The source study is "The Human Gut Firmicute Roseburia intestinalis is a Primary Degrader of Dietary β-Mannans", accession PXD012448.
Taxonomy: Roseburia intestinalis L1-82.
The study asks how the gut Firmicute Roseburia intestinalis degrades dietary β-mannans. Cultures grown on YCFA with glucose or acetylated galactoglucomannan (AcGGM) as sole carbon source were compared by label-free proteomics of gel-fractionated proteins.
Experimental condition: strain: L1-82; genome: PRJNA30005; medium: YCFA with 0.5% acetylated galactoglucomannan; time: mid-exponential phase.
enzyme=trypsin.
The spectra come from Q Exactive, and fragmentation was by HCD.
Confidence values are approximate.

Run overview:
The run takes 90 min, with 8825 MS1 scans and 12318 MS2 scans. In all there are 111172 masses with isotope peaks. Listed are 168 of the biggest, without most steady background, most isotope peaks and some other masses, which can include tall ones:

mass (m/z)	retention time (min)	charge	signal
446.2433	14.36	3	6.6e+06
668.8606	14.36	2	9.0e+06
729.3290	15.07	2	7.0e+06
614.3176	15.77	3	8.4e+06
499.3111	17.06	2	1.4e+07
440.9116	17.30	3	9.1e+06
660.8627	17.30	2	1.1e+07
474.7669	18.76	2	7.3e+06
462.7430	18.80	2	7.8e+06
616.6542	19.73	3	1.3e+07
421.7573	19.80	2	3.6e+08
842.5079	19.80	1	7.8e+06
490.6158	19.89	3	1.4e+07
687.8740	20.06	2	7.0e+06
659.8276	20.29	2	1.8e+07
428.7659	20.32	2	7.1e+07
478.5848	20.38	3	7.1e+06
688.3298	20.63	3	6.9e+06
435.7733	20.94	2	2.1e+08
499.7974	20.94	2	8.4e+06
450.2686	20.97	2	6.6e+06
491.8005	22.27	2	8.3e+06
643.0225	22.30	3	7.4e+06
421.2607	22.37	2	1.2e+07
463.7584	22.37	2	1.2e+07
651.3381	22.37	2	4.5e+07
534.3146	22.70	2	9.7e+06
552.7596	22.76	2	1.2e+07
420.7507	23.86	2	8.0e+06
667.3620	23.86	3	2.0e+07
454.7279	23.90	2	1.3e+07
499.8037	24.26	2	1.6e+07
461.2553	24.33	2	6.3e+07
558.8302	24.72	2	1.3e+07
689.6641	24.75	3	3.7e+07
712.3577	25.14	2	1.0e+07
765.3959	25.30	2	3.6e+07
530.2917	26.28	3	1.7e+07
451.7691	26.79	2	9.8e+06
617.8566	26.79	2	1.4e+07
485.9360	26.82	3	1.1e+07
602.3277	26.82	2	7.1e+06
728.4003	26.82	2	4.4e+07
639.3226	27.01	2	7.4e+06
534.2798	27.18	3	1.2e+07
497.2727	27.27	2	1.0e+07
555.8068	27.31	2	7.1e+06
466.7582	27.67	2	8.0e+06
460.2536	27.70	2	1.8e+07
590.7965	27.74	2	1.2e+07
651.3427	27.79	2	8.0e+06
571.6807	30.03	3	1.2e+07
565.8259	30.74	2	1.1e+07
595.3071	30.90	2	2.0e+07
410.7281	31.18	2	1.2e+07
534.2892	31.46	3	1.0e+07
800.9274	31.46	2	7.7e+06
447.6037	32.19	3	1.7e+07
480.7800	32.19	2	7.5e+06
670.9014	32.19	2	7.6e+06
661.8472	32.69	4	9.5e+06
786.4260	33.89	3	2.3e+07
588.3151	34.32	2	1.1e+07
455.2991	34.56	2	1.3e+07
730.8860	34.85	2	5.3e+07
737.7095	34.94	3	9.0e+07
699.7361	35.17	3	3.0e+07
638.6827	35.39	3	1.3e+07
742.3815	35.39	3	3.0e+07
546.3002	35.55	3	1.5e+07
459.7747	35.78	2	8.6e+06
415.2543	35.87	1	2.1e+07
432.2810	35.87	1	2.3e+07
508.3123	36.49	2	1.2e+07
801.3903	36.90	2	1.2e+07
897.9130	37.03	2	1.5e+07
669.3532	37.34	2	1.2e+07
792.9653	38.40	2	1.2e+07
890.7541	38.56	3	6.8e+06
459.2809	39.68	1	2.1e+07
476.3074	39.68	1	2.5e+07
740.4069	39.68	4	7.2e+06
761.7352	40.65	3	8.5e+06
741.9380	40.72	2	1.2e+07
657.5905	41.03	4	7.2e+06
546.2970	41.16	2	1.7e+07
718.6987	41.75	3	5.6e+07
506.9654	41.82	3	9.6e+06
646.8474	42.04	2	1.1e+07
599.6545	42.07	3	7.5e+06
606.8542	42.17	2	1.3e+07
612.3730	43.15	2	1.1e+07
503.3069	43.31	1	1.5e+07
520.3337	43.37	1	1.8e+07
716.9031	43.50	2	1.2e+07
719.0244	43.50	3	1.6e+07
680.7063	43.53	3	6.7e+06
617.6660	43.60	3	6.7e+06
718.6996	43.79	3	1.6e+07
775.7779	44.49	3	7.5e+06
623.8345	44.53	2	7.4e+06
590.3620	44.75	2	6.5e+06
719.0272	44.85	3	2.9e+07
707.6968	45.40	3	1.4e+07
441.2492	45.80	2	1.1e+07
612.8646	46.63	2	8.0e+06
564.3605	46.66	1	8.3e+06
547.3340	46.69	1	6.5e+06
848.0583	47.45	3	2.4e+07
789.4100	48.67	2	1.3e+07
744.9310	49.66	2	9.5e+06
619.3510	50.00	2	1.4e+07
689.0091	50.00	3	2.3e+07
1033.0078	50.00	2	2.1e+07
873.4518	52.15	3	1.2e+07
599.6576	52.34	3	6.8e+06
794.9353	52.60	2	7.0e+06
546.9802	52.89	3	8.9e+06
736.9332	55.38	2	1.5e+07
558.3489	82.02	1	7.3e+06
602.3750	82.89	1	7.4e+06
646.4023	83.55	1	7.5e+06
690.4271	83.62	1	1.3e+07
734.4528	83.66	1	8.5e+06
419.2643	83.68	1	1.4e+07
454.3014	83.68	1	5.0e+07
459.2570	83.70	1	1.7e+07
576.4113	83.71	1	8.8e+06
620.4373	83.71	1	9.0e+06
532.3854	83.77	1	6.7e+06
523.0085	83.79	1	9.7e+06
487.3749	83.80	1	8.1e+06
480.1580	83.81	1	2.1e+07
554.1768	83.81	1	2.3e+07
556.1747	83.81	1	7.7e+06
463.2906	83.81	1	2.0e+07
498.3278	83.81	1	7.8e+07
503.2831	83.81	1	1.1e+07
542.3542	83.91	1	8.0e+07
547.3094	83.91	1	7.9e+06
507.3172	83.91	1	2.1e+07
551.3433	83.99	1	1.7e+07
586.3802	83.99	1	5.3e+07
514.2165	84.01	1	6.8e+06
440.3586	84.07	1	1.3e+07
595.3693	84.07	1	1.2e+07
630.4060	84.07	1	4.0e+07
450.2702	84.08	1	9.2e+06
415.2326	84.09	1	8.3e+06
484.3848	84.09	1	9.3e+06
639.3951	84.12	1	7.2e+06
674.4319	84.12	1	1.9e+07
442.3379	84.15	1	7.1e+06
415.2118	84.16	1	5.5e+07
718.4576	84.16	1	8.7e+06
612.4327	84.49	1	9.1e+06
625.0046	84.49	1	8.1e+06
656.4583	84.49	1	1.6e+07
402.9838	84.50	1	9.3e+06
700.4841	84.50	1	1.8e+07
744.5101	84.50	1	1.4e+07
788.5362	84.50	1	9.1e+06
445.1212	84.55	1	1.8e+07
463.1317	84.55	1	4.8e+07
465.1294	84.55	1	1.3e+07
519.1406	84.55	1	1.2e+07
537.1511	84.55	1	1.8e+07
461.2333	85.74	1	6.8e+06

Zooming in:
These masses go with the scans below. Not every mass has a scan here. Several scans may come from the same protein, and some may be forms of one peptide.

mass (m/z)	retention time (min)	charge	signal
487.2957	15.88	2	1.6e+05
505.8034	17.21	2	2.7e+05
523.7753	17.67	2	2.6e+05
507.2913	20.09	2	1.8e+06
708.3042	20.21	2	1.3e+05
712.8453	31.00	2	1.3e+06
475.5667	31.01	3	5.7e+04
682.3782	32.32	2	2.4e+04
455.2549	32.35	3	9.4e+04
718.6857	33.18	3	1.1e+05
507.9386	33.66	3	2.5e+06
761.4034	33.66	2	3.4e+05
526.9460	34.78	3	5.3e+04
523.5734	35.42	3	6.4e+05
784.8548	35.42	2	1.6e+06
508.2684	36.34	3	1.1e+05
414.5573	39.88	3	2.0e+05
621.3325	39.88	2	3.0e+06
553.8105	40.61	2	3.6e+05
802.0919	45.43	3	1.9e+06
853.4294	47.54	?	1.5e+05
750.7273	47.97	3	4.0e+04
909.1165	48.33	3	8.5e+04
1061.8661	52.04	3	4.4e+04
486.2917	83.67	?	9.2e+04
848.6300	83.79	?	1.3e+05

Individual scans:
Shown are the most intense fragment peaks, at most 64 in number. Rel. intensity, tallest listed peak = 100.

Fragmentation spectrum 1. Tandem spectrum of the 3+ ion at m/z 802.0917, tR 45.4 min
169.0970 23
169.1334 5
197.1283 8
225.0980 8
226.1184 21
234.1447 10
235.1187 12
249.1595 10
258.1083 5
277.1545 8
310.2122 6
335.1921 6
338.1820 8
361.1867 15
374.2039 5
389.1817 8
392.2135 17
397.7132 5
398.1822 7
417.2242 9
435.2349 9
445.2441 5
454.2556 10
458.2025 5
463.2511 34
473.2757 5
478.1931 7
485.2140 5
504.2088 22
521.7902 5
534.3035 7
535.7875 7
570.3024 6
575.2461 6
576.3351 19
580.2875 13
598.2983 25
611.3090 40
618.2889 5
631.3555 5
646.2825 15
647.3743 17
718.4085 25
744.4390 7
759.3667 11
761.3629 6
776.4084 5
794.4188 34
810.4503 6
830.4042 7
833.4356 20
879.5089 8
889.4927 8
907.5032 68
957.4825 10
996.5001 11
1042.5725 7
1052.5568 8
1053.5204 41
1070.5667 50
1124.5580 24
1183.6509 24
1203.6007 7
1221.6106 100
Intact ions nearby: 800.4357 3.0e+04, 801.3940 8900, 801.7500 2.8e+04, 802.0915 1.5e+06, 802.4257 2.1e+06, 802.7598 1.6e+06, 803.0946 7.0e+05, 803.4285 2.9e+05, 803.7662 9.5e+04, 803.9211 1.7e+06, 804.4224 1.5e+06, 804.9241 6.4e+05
Top candidate: YPHSLPVIYLPAGYDAAIAGTSK
Conf.: confident
Other possibilities: nothing close
From: VanW-like protein (vanW_2, C7G5X1)
Assigned peaks:
169.0970,int(PA)
169.1334,int(PV-CO)
197.1283,int(PV)
225.0980,int(HS)
226.1184,int(PAG)
234.1447,y_2
235.1187,int(PH)
249.1595,int(IY-CO)
258.1083,int(DAA)
277.1545,int(IY)
310.2122,int(LPV)
335.1921,y_3
338.1820,int(HSL)
374.2039,y_4-H2O
389.1817,int(PAGY)
392.2135,y_4
397.7132,b_7(2+)
398.1822,b_3
417.2242,y_9(2+)
435.2349,int(PHSL)
445.2441,y_5-H2O
454.2556,b_8(2+)
463.2511,y_5
473.2757,int(PVIY)
485.2140,b_4
504.2088,int(PAGYD)
535.7875,b_9(2+)
570.3024,a_5
575.2461,int(PAGYDA)
576.3351,y_6
580.2875,b_5-H2O
598.2983,b_5
611.3090,y_13(2+)
631.3555,int(PHSLPV)
647.3743,y_7
718.4085,y_8
776.4084,b_7-H2O
794.4188,b_7
833.4356,y_9
879.5089,a_8
889.4927,b_8-H2O
907.5032,b_8
996.5001,y_10
1042.5725,a_9
1052.5568,b_9-H2O
1053.5204,y_11
1070.5667,b_9
1124.5580,y_12
1183.6509,b_10
1203.6007,y_13-H2O
1221.6106,y_13

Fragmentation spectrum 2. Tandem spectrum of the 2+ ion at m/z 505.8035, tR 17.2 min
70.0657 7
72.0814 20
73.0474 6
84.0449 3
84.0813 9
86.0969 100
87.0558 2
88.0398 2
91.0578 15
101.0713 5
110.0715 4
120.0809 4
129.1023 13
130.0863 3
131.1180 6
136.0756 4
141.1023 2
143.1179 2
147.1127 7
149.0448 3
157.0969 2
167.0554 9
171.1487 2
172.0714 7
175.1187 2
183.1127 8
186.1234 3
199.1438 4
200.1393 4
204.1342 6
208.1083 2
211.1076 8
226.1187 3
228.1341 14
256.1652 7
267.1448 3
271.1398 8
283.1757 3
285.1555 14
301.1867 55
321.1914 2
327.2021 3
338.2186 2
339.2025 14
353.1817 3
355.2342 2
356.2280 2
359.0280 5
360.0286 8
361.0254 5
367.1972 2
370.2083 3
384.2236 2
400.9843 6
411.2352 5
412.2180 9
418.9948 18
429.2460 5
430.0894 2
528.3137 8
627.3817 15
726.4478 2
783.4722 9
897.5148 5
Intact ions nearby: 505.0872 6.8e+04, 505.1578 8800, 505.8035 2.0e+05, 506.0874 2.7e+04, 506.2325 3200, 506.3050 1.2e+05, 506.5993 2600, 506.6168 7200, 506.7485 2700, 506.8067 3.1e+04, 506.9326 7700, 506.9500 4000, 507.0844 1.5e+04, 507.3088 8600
Top candidate: INGVVVQPGK
Conf.: confident
Other possibilities: nothing close
From: VanW-like protein (vanW_2, C7G5X1)
Assigned peaks:
70.0657,imm P
72.0814,imm V
84.0449,imm Q-NH3
84.0813,imm K-NH3
86.0969,imm L/I
87.0558,imm N
101.0713,imm Q
129.1023,y_1-H2O
130.0863,y_1-NH3
147.1127,y_1
157.0969,int(GV)
171.1487,int(VV-CO)
172.0714,int(NG)
186.1234,y_2-H2O
199.1438,int(VV)
200.1393,a_2
204.1342,y_2
211.1076,b_2-NH3
226.1187,int(QP)
228.1341,b_2
256.1652,int(GVV)
267.1448,b_3-H2O
271.1398,int(NGV)
283.1757,y_3-H2O
285.1555,b_3
301.1867,y_3
327.2021,int(VVQ)
355.2342,int(GVVV)
356.2280,a_4
367.1972,b_4-NH3
370.2083,int(NGVV)
384.2236,b_4
411.2352,y_4-H2O
412.2180,y_4-NH3
429.2460,y_4
528.3137,y_5
627.3817,y_6
726.4478,y_7
783.4722,y_8
897.5148,y_9

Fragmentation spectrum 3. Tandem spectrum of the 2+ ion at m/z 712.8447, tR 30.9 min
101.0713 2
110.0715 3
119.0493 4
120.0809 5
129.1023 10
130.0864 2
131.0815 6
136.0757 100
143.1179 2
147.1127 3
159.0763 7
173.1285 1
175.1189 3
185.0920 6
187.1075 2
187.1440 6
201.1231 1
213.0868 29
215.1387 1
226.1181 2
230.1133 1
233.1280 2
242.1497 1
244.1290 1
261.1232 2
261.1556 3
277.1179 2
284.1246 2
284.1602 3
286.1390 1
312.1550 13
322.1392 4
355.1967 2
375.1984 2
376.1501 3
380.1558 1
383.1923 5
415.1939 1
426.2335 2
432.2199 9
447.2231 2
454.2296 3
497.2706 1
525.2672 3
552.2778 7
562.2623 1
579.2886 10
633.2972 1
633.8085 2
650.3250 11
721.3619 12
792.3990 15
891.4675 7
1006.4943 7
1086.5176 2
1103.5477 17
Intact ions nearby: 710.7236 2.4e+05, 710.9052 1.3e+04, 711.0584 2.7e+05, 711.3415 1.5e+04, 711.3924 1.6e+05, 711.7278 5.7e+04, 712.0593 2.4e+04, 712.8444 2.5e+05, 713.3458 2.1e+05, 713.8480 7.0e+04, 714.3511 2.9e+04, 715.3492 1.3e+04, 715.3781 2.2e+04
Top candidate: SAYPDVAAAFGNNK
Conf.: confident
Other possibilities: nothing close
From: VanW-like protein (vanW_2, C7G5X1)
Assigned peaks:
120.0809,imm F
129.1023,y_1-H2O
130.0864,y_1-NH3
131.0815,a_2
136.0757,imm Y
147.1127,y_1
159.0763,b_2
185.0920,int(PD-CO)
213.0868,int(PD)
233.1280,int(YP-CO)
242.1497,int(VAA)
244.1290,y_2-NH3
261.1232,int(YP)
261.1556,y_2
286.1390,int(DVA)
312.1550,int(PDV)
322.1392,b_3
375.1984,y_3
376.1501,int(YPD)
383.1923,int(PDVA)
415.1939,y_4-NH3
432.2199,y_4
454.2296,int(PDVAA)
525.2672,int(PDVAAA)
552.2778,y_11(2+)
562.2623,y_5-NH3
579.2886,y_5
633.8085,y_12(2+)
650.3250,y_6
721.3619,y_7
792.3990,y_8
891.4675,y_9
1006.4943,y_10
1086.5176,y_11-NH3
1103.5477,y_11

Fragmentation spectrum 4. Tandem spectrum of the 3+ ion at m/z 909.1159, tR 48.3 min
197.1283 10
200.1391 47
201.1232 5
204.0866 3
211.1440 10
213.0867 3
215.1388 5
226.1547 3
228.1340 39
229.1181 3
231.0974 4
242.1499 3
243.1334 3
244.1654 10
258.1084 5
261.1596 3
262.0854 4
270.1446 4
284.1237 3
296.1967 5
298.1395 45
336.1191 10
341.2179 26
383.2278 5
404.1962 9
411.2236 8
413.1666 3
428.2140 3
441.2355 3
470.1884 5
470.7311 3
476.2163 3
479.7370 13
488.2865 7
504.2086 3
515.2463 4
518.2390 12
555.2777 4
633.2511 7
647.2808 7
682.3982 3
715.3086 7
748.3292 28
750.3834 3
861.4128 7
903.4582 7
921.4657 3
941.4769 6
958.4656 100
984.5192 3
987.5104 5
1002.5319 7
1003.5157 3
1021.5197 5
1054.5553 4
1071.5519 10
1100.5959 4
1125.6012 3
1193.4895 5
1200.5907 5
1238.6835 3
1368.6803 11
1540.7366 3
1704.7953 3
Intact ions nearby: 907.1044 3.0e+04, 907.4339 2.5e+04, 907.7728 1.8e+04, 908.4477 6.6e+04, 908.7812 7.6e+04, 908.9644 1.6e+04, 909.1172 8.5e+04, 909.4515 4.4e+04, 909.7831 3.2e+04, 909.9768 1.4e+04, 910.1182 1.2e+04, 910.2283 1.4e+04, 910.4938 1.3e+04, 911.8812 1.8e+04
Top candidate: NIIFSSSATVYGDPAEIPITENC(cam)PK with an M+2 precursor
Conf.: confident
Other possibilities: nothing close
From: UDP-glucose 4-epimerase (galE, C7GG02)
Assigned peaks:
197.1283,int(IT-H2O)
200.1391,a_2
201.1232,int(TV)
211.1440,int(IP)
213.0867,int(DP)
215.1388,int(IT)
226.1547,y_2-H2O
228.1340,b_2
231.0974,int(TE)
243.1334,int(EI)
244.1654,y_2
261.1596,int(IF)
284.1237,int(DPA)
298.1395,int(PAE)
336.1191,int(YGD)
341.2179,b_3
404.1962,y_3
411.2236,int(PAEI)
413.1666,int(DPAE)
441.2355,int(PITE)
470.7311,y_8-H2O(2+)
479.7370,y_8(2+)
488.2865,b_4
518.2390,y_4
555.2777,int(PITEN)
647.2808,y_5
715.3086,int(PITENC(cam))
748.3292,y_6
861.4128,y_7
903.4582,b_9-H2O
921.4657,b_9
958.4656,y_8
1002.5319,b_10-H2O
1003.5157,b_10-NH3
1071.5519,y_9
1200.5907,y_10
1368.6803,y_12
1540.7366,y_14

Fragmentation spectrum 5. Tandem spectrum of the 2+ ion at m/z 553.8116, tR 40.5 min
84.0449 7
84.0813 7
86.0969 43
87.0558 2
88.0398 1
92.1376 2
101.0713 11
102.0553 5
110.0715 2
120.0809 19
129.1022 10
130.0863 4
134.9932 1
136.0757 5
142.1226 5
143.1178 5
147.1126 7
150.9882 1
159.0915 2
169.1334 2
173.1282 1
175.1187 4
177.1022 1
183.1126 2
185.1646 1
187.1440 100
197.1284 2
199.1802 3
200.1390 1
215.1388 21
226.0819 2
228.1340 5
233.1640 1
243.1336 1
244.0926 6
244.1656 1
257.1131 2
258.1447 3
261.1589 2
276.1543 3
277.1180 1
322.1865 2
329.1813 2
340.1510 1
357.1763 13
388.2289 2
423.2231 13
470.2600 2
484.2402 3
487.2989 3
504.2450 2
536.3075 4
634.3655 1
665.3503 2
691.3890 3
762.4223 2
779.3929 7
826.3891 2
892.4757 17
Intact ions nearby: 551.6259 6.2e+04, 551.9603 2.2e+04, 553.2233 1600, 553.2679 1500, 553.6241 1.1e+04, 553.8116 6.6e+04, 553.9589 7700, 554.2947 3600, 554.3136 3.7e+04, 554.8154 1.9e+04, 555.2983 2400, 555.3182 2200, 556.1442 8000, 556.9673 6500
Top candidate: TILNEIFEK
Conf.: confident
Other possibilities: nothing close
From: UDP-glucose 4-epimerase (galE, C7GG02)
Assigned peaks:
84.0449,imm E-H2O
84.0813,imm K-NH3
86.0969,imm L/I
87.0558,imm N
102.0553,imm E
120.0809,imm F
129.1022,y_1-H2O
130.0863,y_1-NH3
147.1126,y_1
187.1440,a_2
197.1284,b_2-H2O
200.1390,int(LN-CO)
215.1388,b_2
226.0819,int(NE-H2O)
228.1340,int(LN)
233.1640,int(IF-CO)
243.1336,int(EI)
244.0926,int(NE)
258.1447,y_2-H2O
261.1589,int(IF)
276.1543,y_2
277.1180,int(FE)
357.1763,int(LNE)
423.2231,y_3
470.2600,int(ILNE)
504.2450,int(NEIF)
536.3075,y_4
665.3503,y_5
779.3929,y_6
892.4757,y_7

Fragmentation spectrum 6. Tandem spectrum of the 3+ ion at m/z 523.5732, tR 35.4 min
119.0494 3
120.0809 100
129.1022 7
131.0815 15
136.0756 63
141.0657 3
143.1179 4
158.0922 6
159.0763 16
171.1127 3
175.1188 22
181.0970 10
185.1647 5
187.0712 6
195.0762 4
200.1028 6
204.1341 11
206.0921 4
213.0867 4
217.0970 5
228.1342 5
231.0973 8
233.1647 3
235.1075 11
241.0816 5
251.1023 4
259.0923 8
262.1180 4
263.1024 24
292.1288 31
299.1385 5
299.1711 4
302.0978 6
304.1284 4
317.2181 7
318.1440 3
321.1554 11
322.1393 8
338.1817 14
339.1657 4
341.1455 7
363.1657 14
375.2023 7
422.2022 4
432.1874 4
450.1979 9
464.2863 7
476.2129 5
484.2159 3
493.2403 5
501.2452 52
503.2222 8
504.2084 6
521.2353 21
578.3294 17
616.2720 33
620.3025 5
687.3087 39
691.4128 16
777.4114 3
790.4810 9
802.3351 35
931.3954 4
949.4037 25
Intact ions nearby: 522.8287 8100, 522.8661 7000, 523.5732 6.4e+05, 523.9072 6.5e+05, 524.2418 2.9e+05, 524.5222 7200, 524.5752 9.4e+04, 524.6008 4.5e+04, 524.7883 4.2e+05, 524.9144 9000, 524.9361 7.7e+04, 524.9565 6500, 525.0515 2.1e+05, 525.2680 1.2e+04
Top candidate: SAYQAVFDADYYR
Conf.: confident
Other possibilities: nothing close
From: VanW-like protein (vanW_2, C7G5X1)
Assigned peaks:
120.0809,imm F
131.0815,a_2
136.0756,imm Y
141.0657,b_2-H2O
143.1179,int(AV-CO)
158.0922,y_1-NH3
159.0763,b_2
171.1127,int(AV)
175.1188,y_1
187.0712,int(DA)
200.1028,int(QA)
235.1075,int(AY)
263.1024,int(FD)
292.1288,int(YQ)
299.1711,int(QAV)
302.0978,int(DAD)
304.1284,b_3-H2O
321.1554,y_2-NH3
322.1393,b_3
338.1817,y_2
363.1657,int(AYQ)
422.2022,a_4
432.1874,b_4-H2O
450.1979,b_4
484.2159,y_3-NH3
493.2403,a_5
501.2452,y_3
503.2222,b_5-H2O
504.2084,b_5-NH3
521.2353,b_5
616.2720,y_4
620.3025,b_6
687.3087,y_5
802.3351,y_6
931.3954,y_7-H2O
949.4037,y_7

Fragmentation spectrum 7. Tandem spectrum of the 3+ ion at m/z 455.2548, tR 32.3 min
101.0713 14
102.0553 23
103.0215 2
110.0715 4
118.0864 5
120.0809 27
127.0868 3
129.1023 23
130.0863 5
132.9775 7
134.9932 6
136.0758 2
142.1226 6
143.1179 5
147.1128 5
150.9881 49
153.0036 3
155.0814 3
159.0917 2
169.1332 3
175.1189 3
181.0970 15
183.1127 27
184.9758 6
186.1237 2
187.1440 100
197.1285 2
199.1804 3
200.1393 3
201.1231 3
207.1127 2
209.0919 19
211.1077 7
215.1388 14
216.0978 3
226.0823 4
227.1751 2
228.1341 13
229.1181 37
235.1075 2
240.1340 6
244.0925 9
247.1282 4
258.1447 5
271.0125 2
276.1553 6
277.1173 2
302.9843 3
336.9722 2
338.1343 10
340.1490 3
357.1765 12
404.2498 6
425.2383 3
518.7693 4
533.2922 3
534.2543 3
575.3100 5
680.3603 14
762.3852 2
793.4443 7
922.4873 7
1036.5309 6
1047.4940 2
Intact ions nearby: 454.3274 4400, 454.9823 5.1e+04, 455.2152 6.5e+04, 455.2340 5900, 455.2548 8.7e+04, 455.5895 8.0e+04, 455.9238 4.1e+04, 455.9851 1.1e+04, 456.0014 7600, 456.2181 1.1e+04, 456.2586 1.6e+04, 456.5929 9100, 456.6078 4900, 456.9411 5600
Compared with scan 5, the neutral mass is about 257.13 Da heavier. Recurring here: that scan's b_2, y_1 and y_2. Moved by the same mass: that scan's y_3 to 680.3603 (y_5 here), y_4 to 793.4443 (y_6 here), y_5 to 922.4873 (y_7 here), y_6 to 1036.5309 (y_8 here).
Top candidate: TILNEIFEKEK
Conf.: confident
Other possibilities: nothing close
From: UDP-glucose 4-epimerase (galE, C7GG02)
Assigned peaks:
102.0553,imm E
120.0809,imm F
129.1023,y_1-H2O
130.0863,y_1-NH3
147.1128,y_1
187.1440,a_2
197.1285,b_2-H2O
215.1388,b_2
258.1447,y_2-H2O
276.1553,y_2
357.1765,int(LNE)
404.2498,y_3
425.2383,b_4-NH3
518.7693,y_8(2+)
533.2922,y_4
534.2543,int(FEKE)
575.3100,y_9(2+)
680.3603,y_5
793.4443,y_6
922.4873,y_7
1036.5309,y_8

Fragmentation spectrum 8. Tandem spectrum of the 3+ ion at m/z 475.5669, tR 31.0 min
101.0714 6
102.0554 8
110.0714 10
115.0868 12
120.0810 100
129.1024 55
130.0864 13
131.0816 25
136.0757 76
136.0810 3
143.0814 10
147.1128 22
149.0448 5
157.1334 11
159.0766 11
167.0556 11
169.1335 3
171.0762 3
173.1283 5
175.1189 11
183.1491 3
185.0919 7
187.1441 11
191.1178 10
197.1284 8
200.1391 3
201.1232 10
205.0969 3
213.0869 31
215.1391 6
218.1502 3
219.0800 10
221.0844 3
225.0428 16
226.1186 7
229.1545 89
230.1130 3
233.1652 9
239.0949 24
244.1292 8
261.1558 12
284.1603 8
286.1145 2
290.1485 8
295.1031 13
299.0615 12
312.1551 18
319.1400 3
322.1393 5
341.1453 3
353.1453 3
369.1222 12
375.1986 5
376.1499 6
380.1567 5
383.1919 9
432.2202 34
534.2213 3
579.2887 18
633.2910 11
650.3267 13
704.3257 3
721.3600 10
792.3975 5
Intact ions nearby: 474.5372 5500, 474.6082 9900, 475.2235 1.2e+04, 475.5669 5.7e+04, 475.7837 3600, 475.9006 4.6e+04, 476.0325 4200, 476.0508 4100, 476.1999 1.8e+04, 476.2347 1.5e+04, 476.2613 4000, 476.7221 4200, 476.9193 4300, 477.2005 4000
The same neutral mass as scan 3, in a different charge state and at about the same time. Shared peaks include that scan's y_1, y_2, y_3, y_4, y_5, y_6, y_7 and y_8.
Top candidate: SAYPDVAAAFGNNK
Conf.: confident
Other possibilities: nothing close
From: VanW-like protein (vanW_2, C7G5X1)
Assigned peaks:
115.0868,int(AA-CO)
120.0810,imm F
129.1024,y_1-H2O
130.0864,y_1-NH3
131.0816,y_2(2+)
136.0757,imm Y
143.0814,int(AA)
147.1128,y_1
159.0766,b_2
185.0919,int(PD-CO)
205.0969,int(FG)
213.0869,int(PD)
244.1292,y_2-NH3
261.1558,y_2
286.1145,int(GNN)
290.1485,y_5(2+)
312.1551,int(PDV)
319.1400,int(FGN)
322.1393,b_3
375.1986,y_3
376.1499,int(YPD)
383.1919,int(PDVA)
432.2202,y_4
534.2213,b_5
579.2887,y_5
633.2910,b_6
650.3267,y_6
704.3257,b_7
721.3600,y_7
792.3975,y_8

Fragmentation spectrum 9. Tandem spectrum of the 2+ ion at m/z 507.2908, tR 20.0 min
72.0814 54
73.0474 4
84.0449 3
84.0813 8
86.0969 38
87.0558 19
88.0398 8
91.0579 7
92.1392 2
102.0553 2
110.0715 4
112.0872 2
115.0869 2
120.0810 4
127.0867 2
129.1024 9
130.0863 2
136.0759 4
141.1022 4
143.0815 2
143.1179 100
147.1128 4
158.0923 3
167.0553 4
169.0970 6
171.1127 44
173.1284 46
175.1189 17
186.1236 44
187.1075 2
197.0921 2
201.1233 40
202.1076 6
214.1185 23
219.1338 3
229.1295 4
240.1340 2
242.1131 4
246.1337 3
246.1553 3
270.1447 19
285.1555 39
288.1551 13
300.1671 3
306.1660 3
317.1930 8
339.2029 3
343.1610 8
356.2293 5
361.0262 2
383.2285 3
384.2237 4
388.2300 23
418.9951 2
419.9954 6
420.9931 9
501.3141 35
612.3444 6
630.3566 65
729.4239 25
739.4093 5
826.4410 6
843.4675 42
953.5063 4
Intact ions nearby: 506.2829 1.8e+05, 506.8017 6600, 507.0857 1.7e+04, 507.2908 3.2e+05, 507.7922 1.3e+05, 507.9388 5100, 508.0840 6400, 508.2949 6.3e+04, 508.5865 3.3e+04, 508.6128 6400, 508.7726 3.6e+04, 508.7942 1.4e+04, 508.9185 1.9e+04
Top candidate: AVNVELAAAR
Conf.: confident
Other possibilities: nothing close
From: VanW-like protein (vanW_2, C7G5X1)
Assigned peaks:
72.0814,imm V
84.0449,imm E-H2O
86.0969,imm L/I
87.0558,imm N
102.0553,imm E
112.0872,imm R-NH3
115.0869,int(AA-CO)
143.0815,int(AA)
143.1179,a_2
158.0923,y_1-NH3
171.1127,b_2
175.1189,y_1
186.1236,int(VN-CO)
214.1185,int(VN)
229.1295,y_2-NH3
246.1553,y_2
285.1555,b_3
300.1671,y_3-NH3
317.1930,y_3
343.1610,int(NVE)
356.2293,a_4
384.2237,b_4
388.2300,y_4
501.3141,y_5
612.3444,y_6-H2O
630.3566,y_6
729.4239,y_7
826.4410,y_8-NH3
843.4675,y_8

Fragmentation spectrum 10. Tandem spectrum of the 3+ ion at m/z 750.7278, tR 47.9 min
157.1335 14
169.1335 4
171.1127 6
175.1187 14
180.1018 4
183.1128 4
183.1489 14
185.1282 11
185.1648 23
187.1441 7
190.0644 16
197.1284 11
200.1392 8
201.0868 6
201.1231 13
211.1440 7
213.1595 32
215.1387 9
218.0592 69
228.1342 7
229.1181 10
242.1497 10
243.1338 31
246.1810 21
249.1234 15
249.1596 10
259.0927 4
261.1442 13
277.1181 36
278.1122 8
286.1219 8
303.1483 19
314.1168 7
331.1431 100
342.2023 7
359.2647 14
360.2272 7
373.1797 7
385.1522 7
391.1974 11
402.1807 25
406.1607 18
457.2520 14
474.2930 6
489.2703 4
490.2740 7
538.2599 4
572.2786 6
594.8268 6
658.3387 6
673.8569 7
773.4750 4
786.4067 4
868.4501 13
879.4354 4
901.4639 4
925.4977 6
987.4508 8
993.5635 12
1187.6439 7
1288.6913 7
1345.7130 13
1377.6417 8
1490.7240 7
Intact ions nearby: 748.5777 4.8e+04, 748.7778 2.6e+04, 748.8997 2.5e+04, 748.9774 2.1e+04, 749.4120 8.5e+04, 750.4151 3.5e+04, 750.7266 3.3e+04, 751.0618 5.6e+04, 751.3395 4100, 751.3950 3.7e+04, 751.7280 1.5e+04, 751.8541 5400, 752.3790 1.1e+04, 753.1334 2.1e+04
Top candidate: C(cam)GLAIYNLGTGHGYSVLDIVK
Conf.: confident
Other possibilities: nothing close
From: UDP-glucose 4-epimerase (galE, C7GG02)
Assigned peaks:
190.0644,a_2
218.0592,b_2
242.1497,int(GLA)
246.1810,y_2
303.1483,a_3
331.1431,b_3
342.2023,int(LDI)
359.2647,y_3
391.1974,int(IYN)
402.1807,b_4
474.2930,y_4
773.4750,y_7
868.4501,y_16(2+)
993.5635,y_9
1187.6439,y_11
1288.6913,y_12
1345.7130,y_13

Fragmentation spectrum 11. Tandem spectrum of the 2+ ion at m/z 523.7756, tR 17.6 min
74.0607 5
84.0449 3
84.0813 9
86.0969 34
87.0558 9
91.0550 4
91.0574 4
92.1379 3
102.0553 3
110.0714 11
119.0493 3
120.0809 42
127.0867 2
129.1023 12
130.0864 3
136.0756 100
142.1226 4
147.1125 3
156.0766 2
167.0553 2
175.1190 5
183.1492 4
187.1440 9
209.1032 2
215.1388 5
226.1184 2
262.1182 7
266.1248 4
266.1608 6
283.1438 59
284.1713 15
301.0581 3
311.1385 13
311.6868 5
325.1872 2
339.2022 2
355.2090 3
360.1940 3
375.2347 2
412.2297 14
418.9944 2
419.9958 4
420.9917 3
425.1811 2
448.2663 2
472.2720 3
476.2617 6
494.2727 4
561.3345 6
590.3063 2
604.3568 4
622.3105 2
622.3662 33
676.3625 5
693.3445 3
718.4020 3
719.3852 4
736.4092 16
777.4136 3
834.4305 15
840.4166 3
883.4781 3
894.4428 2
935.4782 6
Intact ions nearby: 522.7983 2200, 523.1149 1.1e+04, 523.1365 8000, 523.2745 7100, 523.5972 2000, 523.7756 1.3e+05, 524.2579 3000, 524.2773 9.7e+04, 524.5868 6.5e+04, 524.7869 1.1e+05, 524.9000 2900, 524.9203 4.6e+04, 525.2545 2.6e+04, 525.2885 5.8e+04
Top candidate: YFNPIGAHK
Conf.: confident
Other possibilities: nothing close
From: UDP-glucose 4-epimerase (galE, C7GG02)
Assigned peaks:
84.0813,imm K-NH3
86.0969,imm L/I
87.0558,imm N
110.0714,imm H
120.0809,imm F
129.1023,y_1-H2O
130.0864,y_1-NH3
136.0756,imm Y
147.1125,y_1
209.1032,int(AH)
262.1182,int(FN)
266.1248,int(GAH)
266.1608,y_2-H2O
283.1438,a_2
284.1713,y_2
311.1385,b_2
311.6868,y_6(2+)
325.1872,int(NPI)
339.2022,int(PIGA)
355.2090,y_3
360.1940,y_7-NH3(2+)
412.2297,y_4
425.1811,b_3
476.2617,int(PIGAH)
622.3662,y_6
719.3852,y_7-NH3
736.4092,y_7
883.4781,y_8

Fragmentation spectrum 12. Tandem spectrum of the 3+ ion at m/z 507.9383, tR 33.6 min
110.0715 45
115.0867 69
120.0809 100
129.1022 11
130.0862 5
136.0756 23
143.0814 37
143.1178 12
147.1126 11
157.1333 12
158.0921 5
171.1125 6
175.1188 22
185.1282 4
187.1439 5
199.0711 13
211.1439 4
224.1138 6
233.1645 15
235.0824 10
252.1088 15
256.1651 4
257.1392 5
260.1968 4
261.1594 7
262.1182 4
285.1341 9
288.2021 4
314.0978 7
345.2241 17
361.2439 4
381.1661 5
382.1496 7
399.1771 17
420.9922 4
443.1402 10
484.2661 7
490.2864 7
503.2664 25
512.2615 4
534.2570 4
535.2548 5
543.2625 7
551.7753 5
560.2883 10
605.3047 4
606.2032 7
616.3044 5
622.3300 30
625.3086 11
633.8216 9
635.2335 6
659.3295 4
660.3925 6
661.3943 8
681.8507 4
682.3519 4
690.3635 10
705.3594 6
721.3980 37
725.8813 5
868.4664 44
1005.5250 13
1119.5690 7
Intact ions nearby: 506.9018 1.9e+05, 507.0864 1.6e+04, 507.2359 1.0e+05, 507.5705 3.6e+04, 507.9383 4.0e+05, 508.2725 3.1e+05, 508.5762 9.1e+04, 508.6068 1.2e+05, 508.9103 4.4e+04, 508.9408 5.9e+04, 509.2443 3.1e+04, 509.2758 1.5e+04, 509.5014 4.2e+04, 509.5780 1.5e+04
Top candidate: AALFNHFVNYGLR
Conf.: confident
Other possibilities: nothing close
From: VanW-like protein (vanW_2, C7G5X1)
Assigned peaks:
110.0715,imm H
115.0867,a_2
120.0809,imm F
136.0756,imm Y
143.0814,b_2
143.1178,int(GL-CO)
157.1333,int(AL-CO)
158.0921,y_1-NH3
171.1125,int(GL)
175.1188,y_1
185.1282,int(AL)
224.1138,int(NH-CO)
233.1645,int(LF-CO)
252.1088,int(NH)
256.1651,b_3
257.1392,int(HF-CO)
261.1594,int(LF)
262.1182,int(FN)
285.1341,int(HF)
288.2021,y_2
345.2241,y_3
399.1771,int(FNH)
503.2664,y_8(2+)
512.2615,int(LFNH)
551.7753,y_9-NH3(2+)
560.2883,y_9(2+)
605.3047,y_5-NH3
622.3300,y_5
625.3086,y_10-NH3(2+)
633.8216,y_10(2+)
681.8507,y_11-NH3(2+)
682.3519,y_11-NH3(2+)+i
690.3635,y_11(2+)
721.3980,y_6
725.8813,y_12(2+)
868.4664,y_7
1005.5250,y_8
1119.5690,y_9

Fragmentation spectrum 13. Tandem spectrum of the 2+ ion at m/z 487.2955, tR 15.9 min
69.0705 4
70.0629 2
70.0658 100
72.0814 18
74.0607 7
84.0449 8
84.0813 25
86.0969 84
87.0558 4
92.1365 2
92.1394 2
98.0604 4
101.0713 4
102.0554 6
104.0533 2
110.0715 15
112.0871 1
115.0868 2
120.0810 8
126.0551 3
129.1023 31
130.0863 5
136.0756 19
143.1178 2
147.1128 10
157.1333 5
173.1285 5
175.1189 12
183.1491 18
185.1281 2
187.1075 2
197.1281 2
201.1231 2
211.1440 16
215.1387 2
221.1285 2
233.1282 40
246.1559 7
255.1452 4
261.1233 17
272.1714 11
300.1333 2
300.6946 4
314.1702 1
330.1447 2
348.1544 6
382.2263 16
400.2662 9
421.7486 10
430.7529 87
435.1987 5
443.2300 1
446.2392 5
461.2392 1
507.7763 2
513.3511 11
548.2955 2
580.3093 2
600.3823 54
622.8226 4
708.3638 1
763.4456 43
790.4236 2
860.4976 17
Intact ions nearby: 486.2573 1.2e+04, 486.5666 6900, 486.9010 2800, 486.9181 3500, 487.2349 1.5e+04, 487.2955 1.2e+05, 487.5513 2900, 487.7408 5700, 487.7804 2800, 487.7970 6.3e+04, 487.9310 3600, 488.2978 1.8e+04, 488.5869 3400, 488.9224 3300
Top candidate: IPYSIKPR
Conf.: confident
Other possibilities: nothing close
From: UDP-glucose 4-epimerase (galE, C7GG02)
Assigned peaks:
70.0658,imm P
84.0813,imm K-NH3
86.0969,imm L/I
112.0871,imm R-NH3
136.0756,imm Y
173.1285,int(SI-CO)
175.1189,y_1
183.1491,a_2
201.1231,int(SI)
211.1440,b_2
233.1282,int(PY-CO)
255.1452,y_2-NH3
261.1233,int(PY)
272.1714,y_2
300.6946,y_5(2+)
330.1447,int(PYS-H2O)
348.1544,int(PYS)
382.2263,y_6(2+)
400.2662,y_3
421.7486,y_7-H2O(2+)
430.7529,y_7(2+)
443.2300,b_4-H2O
461.2392,b_4
513.3511,y_4
600.3823,y_5
763.4456,y_6
860.4976,y_7

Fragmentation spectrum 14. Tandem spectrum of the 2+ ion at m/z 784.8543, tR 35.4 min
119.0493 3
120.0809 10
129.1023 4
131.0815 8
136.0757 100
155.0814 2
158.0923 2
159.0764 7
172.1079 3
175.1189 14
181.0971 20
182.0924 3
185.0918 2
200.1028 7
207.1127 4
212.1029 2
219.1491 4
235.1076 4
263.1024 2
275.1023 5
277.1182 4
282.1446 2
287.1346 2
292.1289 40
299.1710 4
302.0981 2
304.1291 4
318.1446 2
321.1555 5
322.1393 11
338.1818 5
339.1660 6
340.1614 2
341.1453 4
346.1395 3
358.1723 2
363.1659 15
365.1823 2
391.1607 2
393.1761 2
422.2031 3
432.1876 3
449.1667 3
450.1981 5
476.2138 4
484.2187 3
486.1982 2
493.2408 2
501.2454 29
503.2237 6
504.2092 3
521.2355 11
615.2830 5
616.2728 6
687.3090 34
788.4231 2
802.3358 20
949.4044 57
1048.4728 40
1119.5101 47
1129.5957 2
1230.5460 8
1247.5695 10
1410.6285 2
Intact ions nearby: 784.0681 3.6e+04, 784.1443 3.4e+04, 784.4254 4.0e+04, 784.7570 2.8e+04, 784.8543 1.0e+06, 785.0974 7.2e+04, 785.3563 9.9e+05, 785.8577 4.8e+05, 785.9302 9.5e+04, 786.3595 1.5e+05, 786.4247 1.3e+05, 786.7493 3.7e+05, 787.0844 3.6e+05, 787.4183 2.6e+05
The same neutral mass as scan 6, in a different charge state and at about the same time. The peaks in common include that scan's b_5, y_1, y_2, y_3, y_4, y_5, y_6 and y_7.
Top candidate: SAYQAVFDADYYR
Conf.: confident
Other possibilities: nothing close
From: VanW-like protein (vanW_2, C7G5X1)
Assigned peaks:
120.0809,imm F
131.0815,a_2
136.0757,imm Y
158.0923,y_1-NH3
159.0764,b_2
172.1079,int(QA-CO)
175.1189,y_1
200.1028,int(QA)
207.1127,int(AY-CO)
235.1076,int(AY)
263.1024,int(FD)
292.1289,int(YQ)
299.1710,int(QAV)
302.0981,int(DAD)
304.1291,b_3-H2O
321.1555,y_2-NH3
322.1393,b_3
338.1818,y_2
363.1659,int(AYQ)
422.2031,a_4
432.1876,b_4-H2O
449.1667,int(FDAD)
450.1981,b_4
484.2187,y_3-NH3
493.2408,a_5
501.2454,y_3
503.2237,b_5-H2O
504.2092,b_5-NH3
521.2355,b_5
615.2830,y_10-H2O(2+)
616.2728,y_4
687.3090,y_5
802.3358,y_6
949.4044,y_7
1048.4728,y_8
1119.5101,y_9
1230.5460,y_10-NH3
1247.5695,y_10
1410.6285,y_11

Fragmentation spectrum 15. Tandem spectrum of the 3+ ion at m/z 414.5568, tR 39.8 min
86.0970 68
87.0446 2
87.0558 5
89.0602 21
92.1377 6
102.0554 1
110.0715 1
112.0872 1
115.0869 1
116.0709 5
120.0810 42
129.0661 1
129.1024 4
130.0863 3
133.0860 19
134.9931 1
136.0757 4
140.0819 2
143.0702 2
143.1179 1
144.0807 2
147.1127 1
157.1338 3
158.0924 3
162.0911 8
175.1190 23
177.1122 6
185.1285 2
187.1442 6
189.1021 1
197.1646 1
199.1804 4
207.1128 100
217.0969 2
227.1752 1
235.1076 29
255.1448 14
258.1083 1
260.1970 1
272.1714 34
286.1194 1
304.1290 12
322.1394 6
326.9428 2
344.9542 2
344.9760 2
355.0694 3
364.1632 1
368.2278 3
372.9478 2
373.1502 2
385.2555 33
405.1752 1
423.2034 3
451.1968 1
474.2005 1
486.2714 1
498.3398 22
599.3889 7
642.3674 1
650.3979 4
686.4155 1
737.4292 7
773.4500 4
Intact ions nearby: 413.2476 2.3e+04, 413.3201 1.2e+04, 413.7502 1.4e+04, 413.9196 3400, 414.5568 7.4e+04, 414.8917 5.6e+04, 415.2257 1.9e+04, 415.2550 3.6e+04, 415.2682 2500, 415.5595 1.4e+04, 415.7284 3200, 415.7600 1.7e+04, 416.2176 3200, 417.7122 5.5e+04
Top candidate: SFSFSSTILPR
Conf.: confident
Other possibilities: nothing close
From: VanW-like protein (vanW_2, C7G5X1)
Assigned peaks:
86.0970,imm L/I
112.0872,imm R-NH3
120.0810,imm F
158.0924,y_1-NH3
175.1190,y_1
199.1804,int(IL-CO)
207.1128,a_2
217.0969,b_2-H2O
227.1752,int(IL)
235.1076,b_2
255.1448,y_2-NH3
272.1714,y_2
304.1290,b_3-H2O
322.1394,b_3
368.2278,y_3-NH3
385.2555,y_3
451.1968,b_4-H2O
498.3398,y_4
599.3889,y_5
686.4155,y_6
773.4500,y_7

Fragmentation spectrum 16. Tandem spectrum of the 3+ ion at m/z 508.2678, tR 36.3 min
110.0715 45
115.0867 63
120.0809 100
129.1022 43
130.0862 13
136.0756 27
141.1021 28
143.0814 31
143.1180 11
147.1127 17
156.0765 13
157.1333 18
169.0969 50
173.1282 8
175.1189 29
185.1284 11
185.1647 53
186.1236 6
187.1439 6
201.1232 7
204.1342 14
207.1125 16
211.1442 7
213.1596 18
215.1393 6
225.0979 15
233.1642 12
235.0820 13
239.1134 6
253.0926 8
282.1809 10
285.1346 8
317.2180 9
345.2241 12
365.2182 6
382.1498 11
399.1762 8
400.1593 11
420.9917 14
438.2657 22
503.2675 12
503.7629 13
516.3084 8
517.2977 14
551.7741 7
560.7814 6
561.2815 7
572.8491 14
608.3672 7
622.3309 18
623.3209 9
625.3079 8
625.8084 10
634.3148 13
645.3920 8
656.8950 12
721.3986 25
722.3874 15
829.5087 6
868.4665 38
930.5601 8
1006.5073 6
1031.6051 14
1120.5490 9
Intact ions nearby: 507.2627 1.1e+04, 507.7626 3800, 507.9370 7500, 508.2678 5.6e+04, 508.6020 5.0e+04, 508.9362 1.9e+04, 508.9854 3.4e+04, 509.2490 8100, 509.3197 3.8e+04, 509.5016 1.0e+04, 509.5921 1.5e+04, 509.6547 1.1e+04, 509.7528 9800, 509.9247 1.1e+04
Relative to scan 12, the neutral mass is about 0.99 Da heavier. Recurring here: that scan's b_2, y_1, y_3, y_5, y_6, y_7 and y_8(2+). Shifted by that mass, divided by the ion's charge: scan 12's y_9 to 1120.5490, y_9(2+) to 560.7814, y_10(2+) to 634.3148.
Top candidate: AALFN(deam)HFVNYGLR
Conf.: probable
Other possibilities: nothing close
From: VanW-like protein (vanW_2, C7G5X1)
Assigned peaks:
110.0715,imm H
115.0867,a_2
120.0809,imm F
136.0756,imm Y
143.0814,b_2
157.1333,int(AL-CO)
175.1189,y_1
185.1284,int(AL)
225.0979,int(N(deam)H-CO)
253.0926,int(N(deam)H)
285.1346,int(HF)
345.2241,y_3
400.1593,int(FN(deam)H)
503.2675,y_8(2+)
560.7814,y_9(2+)
561.2815,y_9(2+)+i
622.3309,y_5
634.3148,y_10(2+)
721.3986,y_6
868.4665,y_7
1120.5490,y_9

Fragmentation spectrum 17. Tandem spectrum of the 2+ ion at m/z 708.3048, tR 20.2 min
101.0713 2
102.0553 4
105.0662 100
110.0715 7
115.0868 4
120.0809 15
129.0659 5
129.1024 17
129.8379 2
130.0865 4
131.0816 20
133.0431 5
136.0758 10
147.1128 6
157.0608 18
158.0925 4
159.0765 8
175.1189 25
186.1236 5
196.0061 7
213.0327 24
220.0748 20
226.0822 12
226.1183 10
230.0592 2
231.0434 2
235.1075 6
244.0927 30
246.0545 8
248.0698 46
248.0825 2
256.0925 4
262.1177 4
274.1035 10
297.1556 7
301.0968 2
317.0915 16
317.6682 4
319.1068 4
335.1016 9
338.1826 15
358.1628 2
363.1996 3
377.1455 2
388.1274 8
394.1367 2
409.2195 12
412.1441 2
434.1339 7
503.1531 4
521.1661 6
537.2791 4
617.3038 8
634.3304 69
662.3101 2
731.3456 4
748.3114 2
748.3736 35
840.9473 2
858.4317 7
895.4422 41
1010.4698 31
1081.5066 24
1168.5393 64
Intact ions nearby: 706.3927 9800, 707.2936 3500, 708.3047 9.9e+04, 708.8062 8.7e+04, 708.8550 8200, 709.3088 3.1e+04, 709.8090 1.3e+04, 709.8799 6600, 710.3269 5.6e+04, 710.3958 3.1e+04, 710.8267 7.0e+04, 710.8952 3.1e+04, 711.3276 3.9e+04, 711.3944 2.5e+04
Top candidate: SC(cam)SADFNPQAYR
Conf.: confident
Other possibilities: nothing close
From: VanW-like protein (vanW_2, C7G5X1)
Assigned peaks:
101.0713,imm Q
120.0809,imm F
131.0816,int(SA-CO)
133.0431,imm C(cam)
136.0758,imm Y
158.0925,y_1-NH3
159.0765,int(SA)
175.1189,y_1
220.0748,a_2
226.1183,int(PQ)
230.0592,b_2-H2O
235.1075,int(AY)
248.0698,b_2
256.0925,int(SAD-H2O)
262.1177,int(FN)
274.1035,int(SAD)
297.1556,int(PQA)
301.0968,int(C(cam)SA-H2O)
317.0915,b_3-H2O
319.1068,int(C(cam)SA)
335.1016,b_3
338.1826,y_2
377.1455,int(DFN)
388.1274,b_4-H2O
409.2195,y_3
434.1339,int(C(cam)SAD)
503.1531,b_5-H2O
521.1661,b_5
537.2791,y_4
617.3038,y_5-NH3
634.3304,y_5
731.3456,y_6-NH3
748.3736,y_6
895.4422,y_7
1010.4698,y_8
1081.5066,y_9
1168.5393,y_10

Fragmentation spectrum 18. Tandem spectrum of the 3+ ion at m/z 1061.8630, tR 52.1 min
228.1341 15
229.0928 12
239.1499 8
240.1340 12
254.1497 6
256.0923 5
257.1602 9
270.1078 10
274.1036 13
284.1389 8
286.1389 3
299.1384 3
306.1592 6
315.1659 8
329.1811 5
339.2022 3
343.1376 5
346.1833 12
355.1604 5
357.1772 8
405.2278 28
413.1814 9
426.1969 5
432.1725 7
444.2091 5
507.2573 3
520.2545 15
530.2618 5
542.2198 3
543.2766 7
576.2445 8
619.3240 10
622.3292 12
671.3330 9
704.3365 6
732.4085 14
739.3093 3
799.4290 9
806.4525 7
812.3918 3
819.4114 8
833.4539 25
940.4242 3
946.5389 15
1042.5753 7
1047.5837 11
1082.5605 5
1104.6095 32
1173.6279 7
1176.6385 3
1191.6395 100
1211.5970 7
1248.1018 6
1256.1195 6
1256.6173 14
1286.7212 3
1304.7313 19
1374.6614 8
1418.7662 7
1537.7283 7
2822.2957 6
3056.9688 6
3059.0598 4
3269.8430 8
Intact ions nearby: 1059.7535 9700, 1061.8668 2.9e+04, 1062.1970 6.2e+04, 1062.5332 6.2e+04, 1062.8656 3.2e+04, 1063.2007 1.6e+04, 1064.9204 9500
Top candidate: AVGESVQKPWEYYNNNISGTLTLVDVMR
Conf.: confident
Other possibilities: nothing close
From: UDP-glucose 4-epimerase (galE, C7GG02)
Assigned peaks:
228.1341,b_3
229.0928,int(NN)
256.0923,int(GES-H2O)
257.1602,int(QK)
274.1036,int(GES)
284.1389,int(PW)
286.1389,int(VGE)
306.1592,y_2
315.1659,int(SVQ)
329.1811,a_4
343.1376,int(NNN)
357.1772,b_4
405.2278,y_3
413.1814,int(PWE)
426.1969,b_5-H2O
444.2091,b_5
520.2545,y_4
543.2766,b_6
576.2445,int(PWEY)
619.3240,y_5
671.3330,b_7
732.4085,y_6
739.3093,int(PWEYY)
799.4290,b_8
833.4539,y_7
940.4242,b_16(2+)
946.5389,y_8
1047.5837,y_9
1082.5605,b_10
1104.6095,y_10
1173.6279,y_11-H2O
1191.6395,y_11
1211.5970,b_11
1286.7212,y_12-H2O
1304.7313,y_12
1374.6614,b_12
1418.7662,y_13
1537.7283,b_13

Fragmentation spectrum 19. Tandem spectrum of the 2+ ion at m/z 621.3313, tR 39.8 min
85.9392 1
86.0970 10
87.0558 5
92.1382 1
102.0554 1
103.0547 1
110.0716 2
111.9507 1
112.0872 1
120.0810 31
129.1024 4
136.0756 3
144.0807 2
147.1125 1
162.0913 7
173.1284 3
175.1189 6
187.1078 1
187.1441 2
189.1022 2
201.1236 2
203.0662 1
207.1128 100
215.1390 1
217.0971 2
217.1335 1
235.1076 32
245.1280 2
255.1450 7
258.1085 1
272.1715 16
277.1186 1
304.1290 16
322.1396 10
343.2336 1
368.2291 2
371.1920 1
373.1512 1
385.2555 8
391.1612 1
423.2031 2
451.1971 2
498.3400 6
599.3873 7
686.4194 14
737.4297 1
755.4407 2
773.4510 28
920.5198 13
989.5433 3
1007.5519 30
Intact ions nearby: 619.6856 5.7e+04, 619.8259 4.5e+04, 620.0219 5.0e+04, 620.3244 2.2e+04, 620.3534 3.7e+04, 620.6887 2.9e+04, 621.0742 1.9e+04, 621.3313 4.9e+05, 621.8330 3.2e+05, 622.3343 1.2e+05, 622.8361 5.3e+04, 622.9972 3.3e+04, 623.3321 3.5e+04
The same neutral mass as scan 15, at another charge and at about the same time. Shared peaks include that scan's b_3, y_1, y_2, y_3, y_4, y_5, y_6 and y_7.
Top candidate: SFSFSSTILPR
Conf.: confident
Other possibilities: nothing close
From: VanW-like protein (vanW_2, C7G5X1)
Assigned peaks:
86.0970,imm L/I
112.0872,imm R-NH3
120.0810,imm F
175.1189,y_1
187.1441,int(TI-CO)
207.1128,a_2
215.1390,int(TI)
217.0971,b_2-H2O
235.1076,b_2
255.1450,y_2-NH3
272.1715,y_2
304.1290,b_3-H2O
322.1396,b_3
368.2291,y_3-NH3
385.2555,y_3
451.1971,b_4-H2O
498.3400,y_4
599.3873,y_5
686.4194,y_6
755.4407,y_7-H2O
773.4510,y_7
920.5198,y_8
989.5433,y_9-H2O
1007.5519,y_9

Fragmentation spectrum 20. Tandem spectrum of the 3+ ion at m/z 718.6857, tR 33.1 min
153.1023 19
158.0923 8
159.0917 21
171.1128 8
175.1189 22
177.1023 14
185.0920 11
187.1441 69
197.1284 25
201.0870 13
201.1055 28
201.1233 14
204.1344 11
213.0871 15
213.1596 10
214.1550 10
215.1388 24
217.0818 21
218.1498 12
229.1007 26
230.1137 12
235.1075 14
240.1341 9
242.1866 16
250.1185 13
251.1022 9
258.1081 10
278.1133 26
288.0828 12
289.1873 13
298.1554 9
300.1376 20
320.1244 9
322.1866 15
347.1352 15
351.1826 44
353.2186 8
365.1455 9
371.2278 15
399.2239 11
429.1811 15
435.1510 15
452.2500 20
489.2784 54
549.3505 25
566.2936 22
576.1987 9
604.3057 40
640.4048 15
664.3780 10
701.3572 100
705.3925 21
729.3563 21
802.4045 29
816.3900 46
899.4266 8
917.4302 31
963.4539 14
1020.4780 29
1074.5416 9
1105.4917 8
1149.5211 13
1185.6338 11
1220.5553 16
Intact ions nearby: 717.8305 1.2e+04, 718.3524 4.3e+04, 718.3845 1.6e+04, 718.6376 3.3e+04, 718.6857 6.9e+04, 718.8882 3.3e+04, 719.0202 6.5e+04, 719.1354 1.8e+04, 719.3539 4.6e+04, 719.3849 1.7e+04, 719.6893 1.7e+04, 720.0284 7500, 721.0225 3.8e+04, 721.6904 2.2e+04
Top candidate: LKELGVFGDDYDTPDGTGVR
Conf.: confident
Other possibilities: nothing close
From: UDP-glucose 4-epimerase (galE, C7GG02)
Assigned peaks:
158.0923,y_1-NH3
175.1189,y_1
242.1866,b_2
288.0828,int(GDD)
320.1244,int(FGD)
351.1826,y_7(2+)
353.2186,b_3-H2O
371.2278,b_3
399.2239,int(ELGV)
435.1510,int(FGDD)
489.2784,y_5
604.3057,y_6
640.4048,b_6
701.3572,y_7
802.4045,y_8
899.4266,y_9-H2O
917.4302,y_9
1074.5416,b_10

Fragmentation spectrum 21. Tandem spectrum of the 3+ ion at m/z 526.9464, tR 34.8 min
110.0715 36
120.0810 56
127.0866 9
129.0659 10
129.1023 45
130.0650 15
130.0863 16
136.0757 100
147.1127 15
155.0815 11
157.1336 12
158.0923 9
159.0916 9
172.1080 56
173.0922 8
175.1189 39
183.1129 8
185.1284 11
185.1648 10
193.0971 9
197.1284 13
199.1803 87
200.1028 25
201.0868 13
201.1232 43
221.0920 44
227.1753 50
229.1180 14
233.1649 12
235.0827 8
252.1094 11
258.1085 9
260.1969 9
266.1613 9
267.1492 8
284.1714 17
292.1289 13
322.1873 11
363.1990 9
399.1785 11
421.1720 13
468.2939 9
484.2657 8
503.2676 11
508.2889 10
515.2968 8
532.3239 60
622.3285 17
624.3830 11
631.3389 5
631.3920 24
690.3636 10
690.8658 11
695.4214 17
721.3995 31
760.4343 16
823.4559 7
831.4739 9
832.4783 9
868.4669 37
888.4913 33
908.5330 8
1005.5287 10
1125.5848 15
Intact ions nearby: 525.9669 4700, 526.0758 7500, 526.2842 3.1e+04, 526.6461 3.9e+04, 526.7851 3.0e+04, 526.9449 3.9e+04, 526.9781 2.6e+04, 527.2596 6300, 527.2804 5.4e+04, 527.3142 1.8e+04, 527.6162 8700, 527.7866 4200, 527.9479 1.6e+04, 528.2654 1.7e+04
Relative to scan 12, the neutral mass is about 57.02 Da heavier. The peaks in common include that scan's y_1, y_5, y_6, y_7, y_8, y_8(2+) and y_11(2+). Shifted by that mass: that scan's b_2 to 200.1028.
Top candidate: (cam)-AALFNHFVNYGLR
Conf.: probable
Other possibilities: nothing close
From: VanW-like protein (vanW_2, C7G5X1)
Assigned peaks:
110.0715,imm H
120.0810,imm F
129.0659,b_1
136.0757,imm Y
158.0923,y_1-NH3
172.1080,a_2
175.1189,y_1
200.1028,b_2
399.1785,int(FNH)
503.2676,y_8(2+)
508.2889,y_4
622.3285,y_5
690.3636,y_11(2+)
690.8658,y_11(2+)+i
721.3995,y_6
868.4669,y_7
1005.5287,y_8

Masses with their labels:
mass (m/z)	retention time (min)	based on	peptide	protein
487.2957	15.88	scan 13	IPYSIKPR	galE
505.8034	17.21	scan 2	INGVVVQPGK	VanW-like protein (C7G5X1)
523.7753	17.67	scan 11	YFNPIGAHK	galE
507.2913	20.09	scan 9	AVNVELAAAR	VanW-like protein (C7G5X1)
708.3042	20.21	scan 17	SC(cam)SADFNPQAYR	VanW-like protein (C7G5X1)
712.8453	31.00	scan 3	SAYPDVAAAFGNNK	VanW-like protein (C7G5X1)
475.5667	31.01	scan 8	SAYPDVAAAFGNNK	VanW-like protein (C7G5X1)
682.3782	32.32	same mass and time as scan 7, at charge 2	TILNEIFEKEK	galE
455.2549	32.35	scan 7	TILNEIFEKEK	galE
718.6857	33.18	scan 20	LKELGVFGDDYDTPDGTGVR	galE
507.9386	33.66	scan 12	AALFNHFVNYGLR	VanW-like protein (C7G5X1)
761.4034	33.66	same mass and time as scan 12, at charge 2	AALFNHFVNYGLR	VanW-like protein (C7G5X1)
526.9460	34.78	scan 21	(cam)-AALFNHFVNYGLR	VanW-like protein (C7G5X1)
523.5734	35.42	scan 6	SAYQAVFDADYYR	VanW-like protein (C7G5X1)
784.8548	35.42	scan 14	SAYQAVFDADYYR	VanW-like protein (C7G5X1)
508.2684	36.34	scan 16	AALFN(deam)HFVNYGLR	VanW-like protein (C7G5X1)
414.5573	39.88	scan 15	SFSFSSTILPR	VanW-like protein (C7G5X1)
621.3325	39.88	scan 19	SFSFSSTILPR	VanW-like protein (C7G5X1)
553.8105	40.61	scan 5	TILNEIFEK	galE
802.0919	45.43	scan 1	YPHSLPVIYLPAGYDAAIAGTSK	VanW-like protein (C7G5X1)
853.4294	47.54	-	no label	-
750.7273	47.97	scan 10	C(cam)GLAIYNLGTGHGYSVLDIVK	galE
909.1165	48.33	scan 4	NIIFSSSATVYGDPAEIPITENC(cam)PK with an M+2 precursor	galE
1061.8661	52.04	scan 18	AVGESVQKPWEYYNNNISGTLTLVDVMR	galE
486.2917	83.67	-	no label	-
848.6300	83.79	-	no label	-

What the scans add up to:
- Scans 1, 2, 3, 6, 8, 9, 12, 14, 15, 16, 17, 19 and 21: 8 peptides of VanW-like protein (vanW_2, C7G5X1). These scans cover residues 37-76, 80-91, 164-194 and 241-263 of its 293 residues.
- Scans 4, 5, 7, 10, 11, 13, 18 and 20: 8 peptides of UDP-glucose 4-epimerase (galE, C7GG02). These scans cover residues 78-88, 100-127, 133-157, 192-200, 227-246, 269-289 and 299-306 of its 353 residues.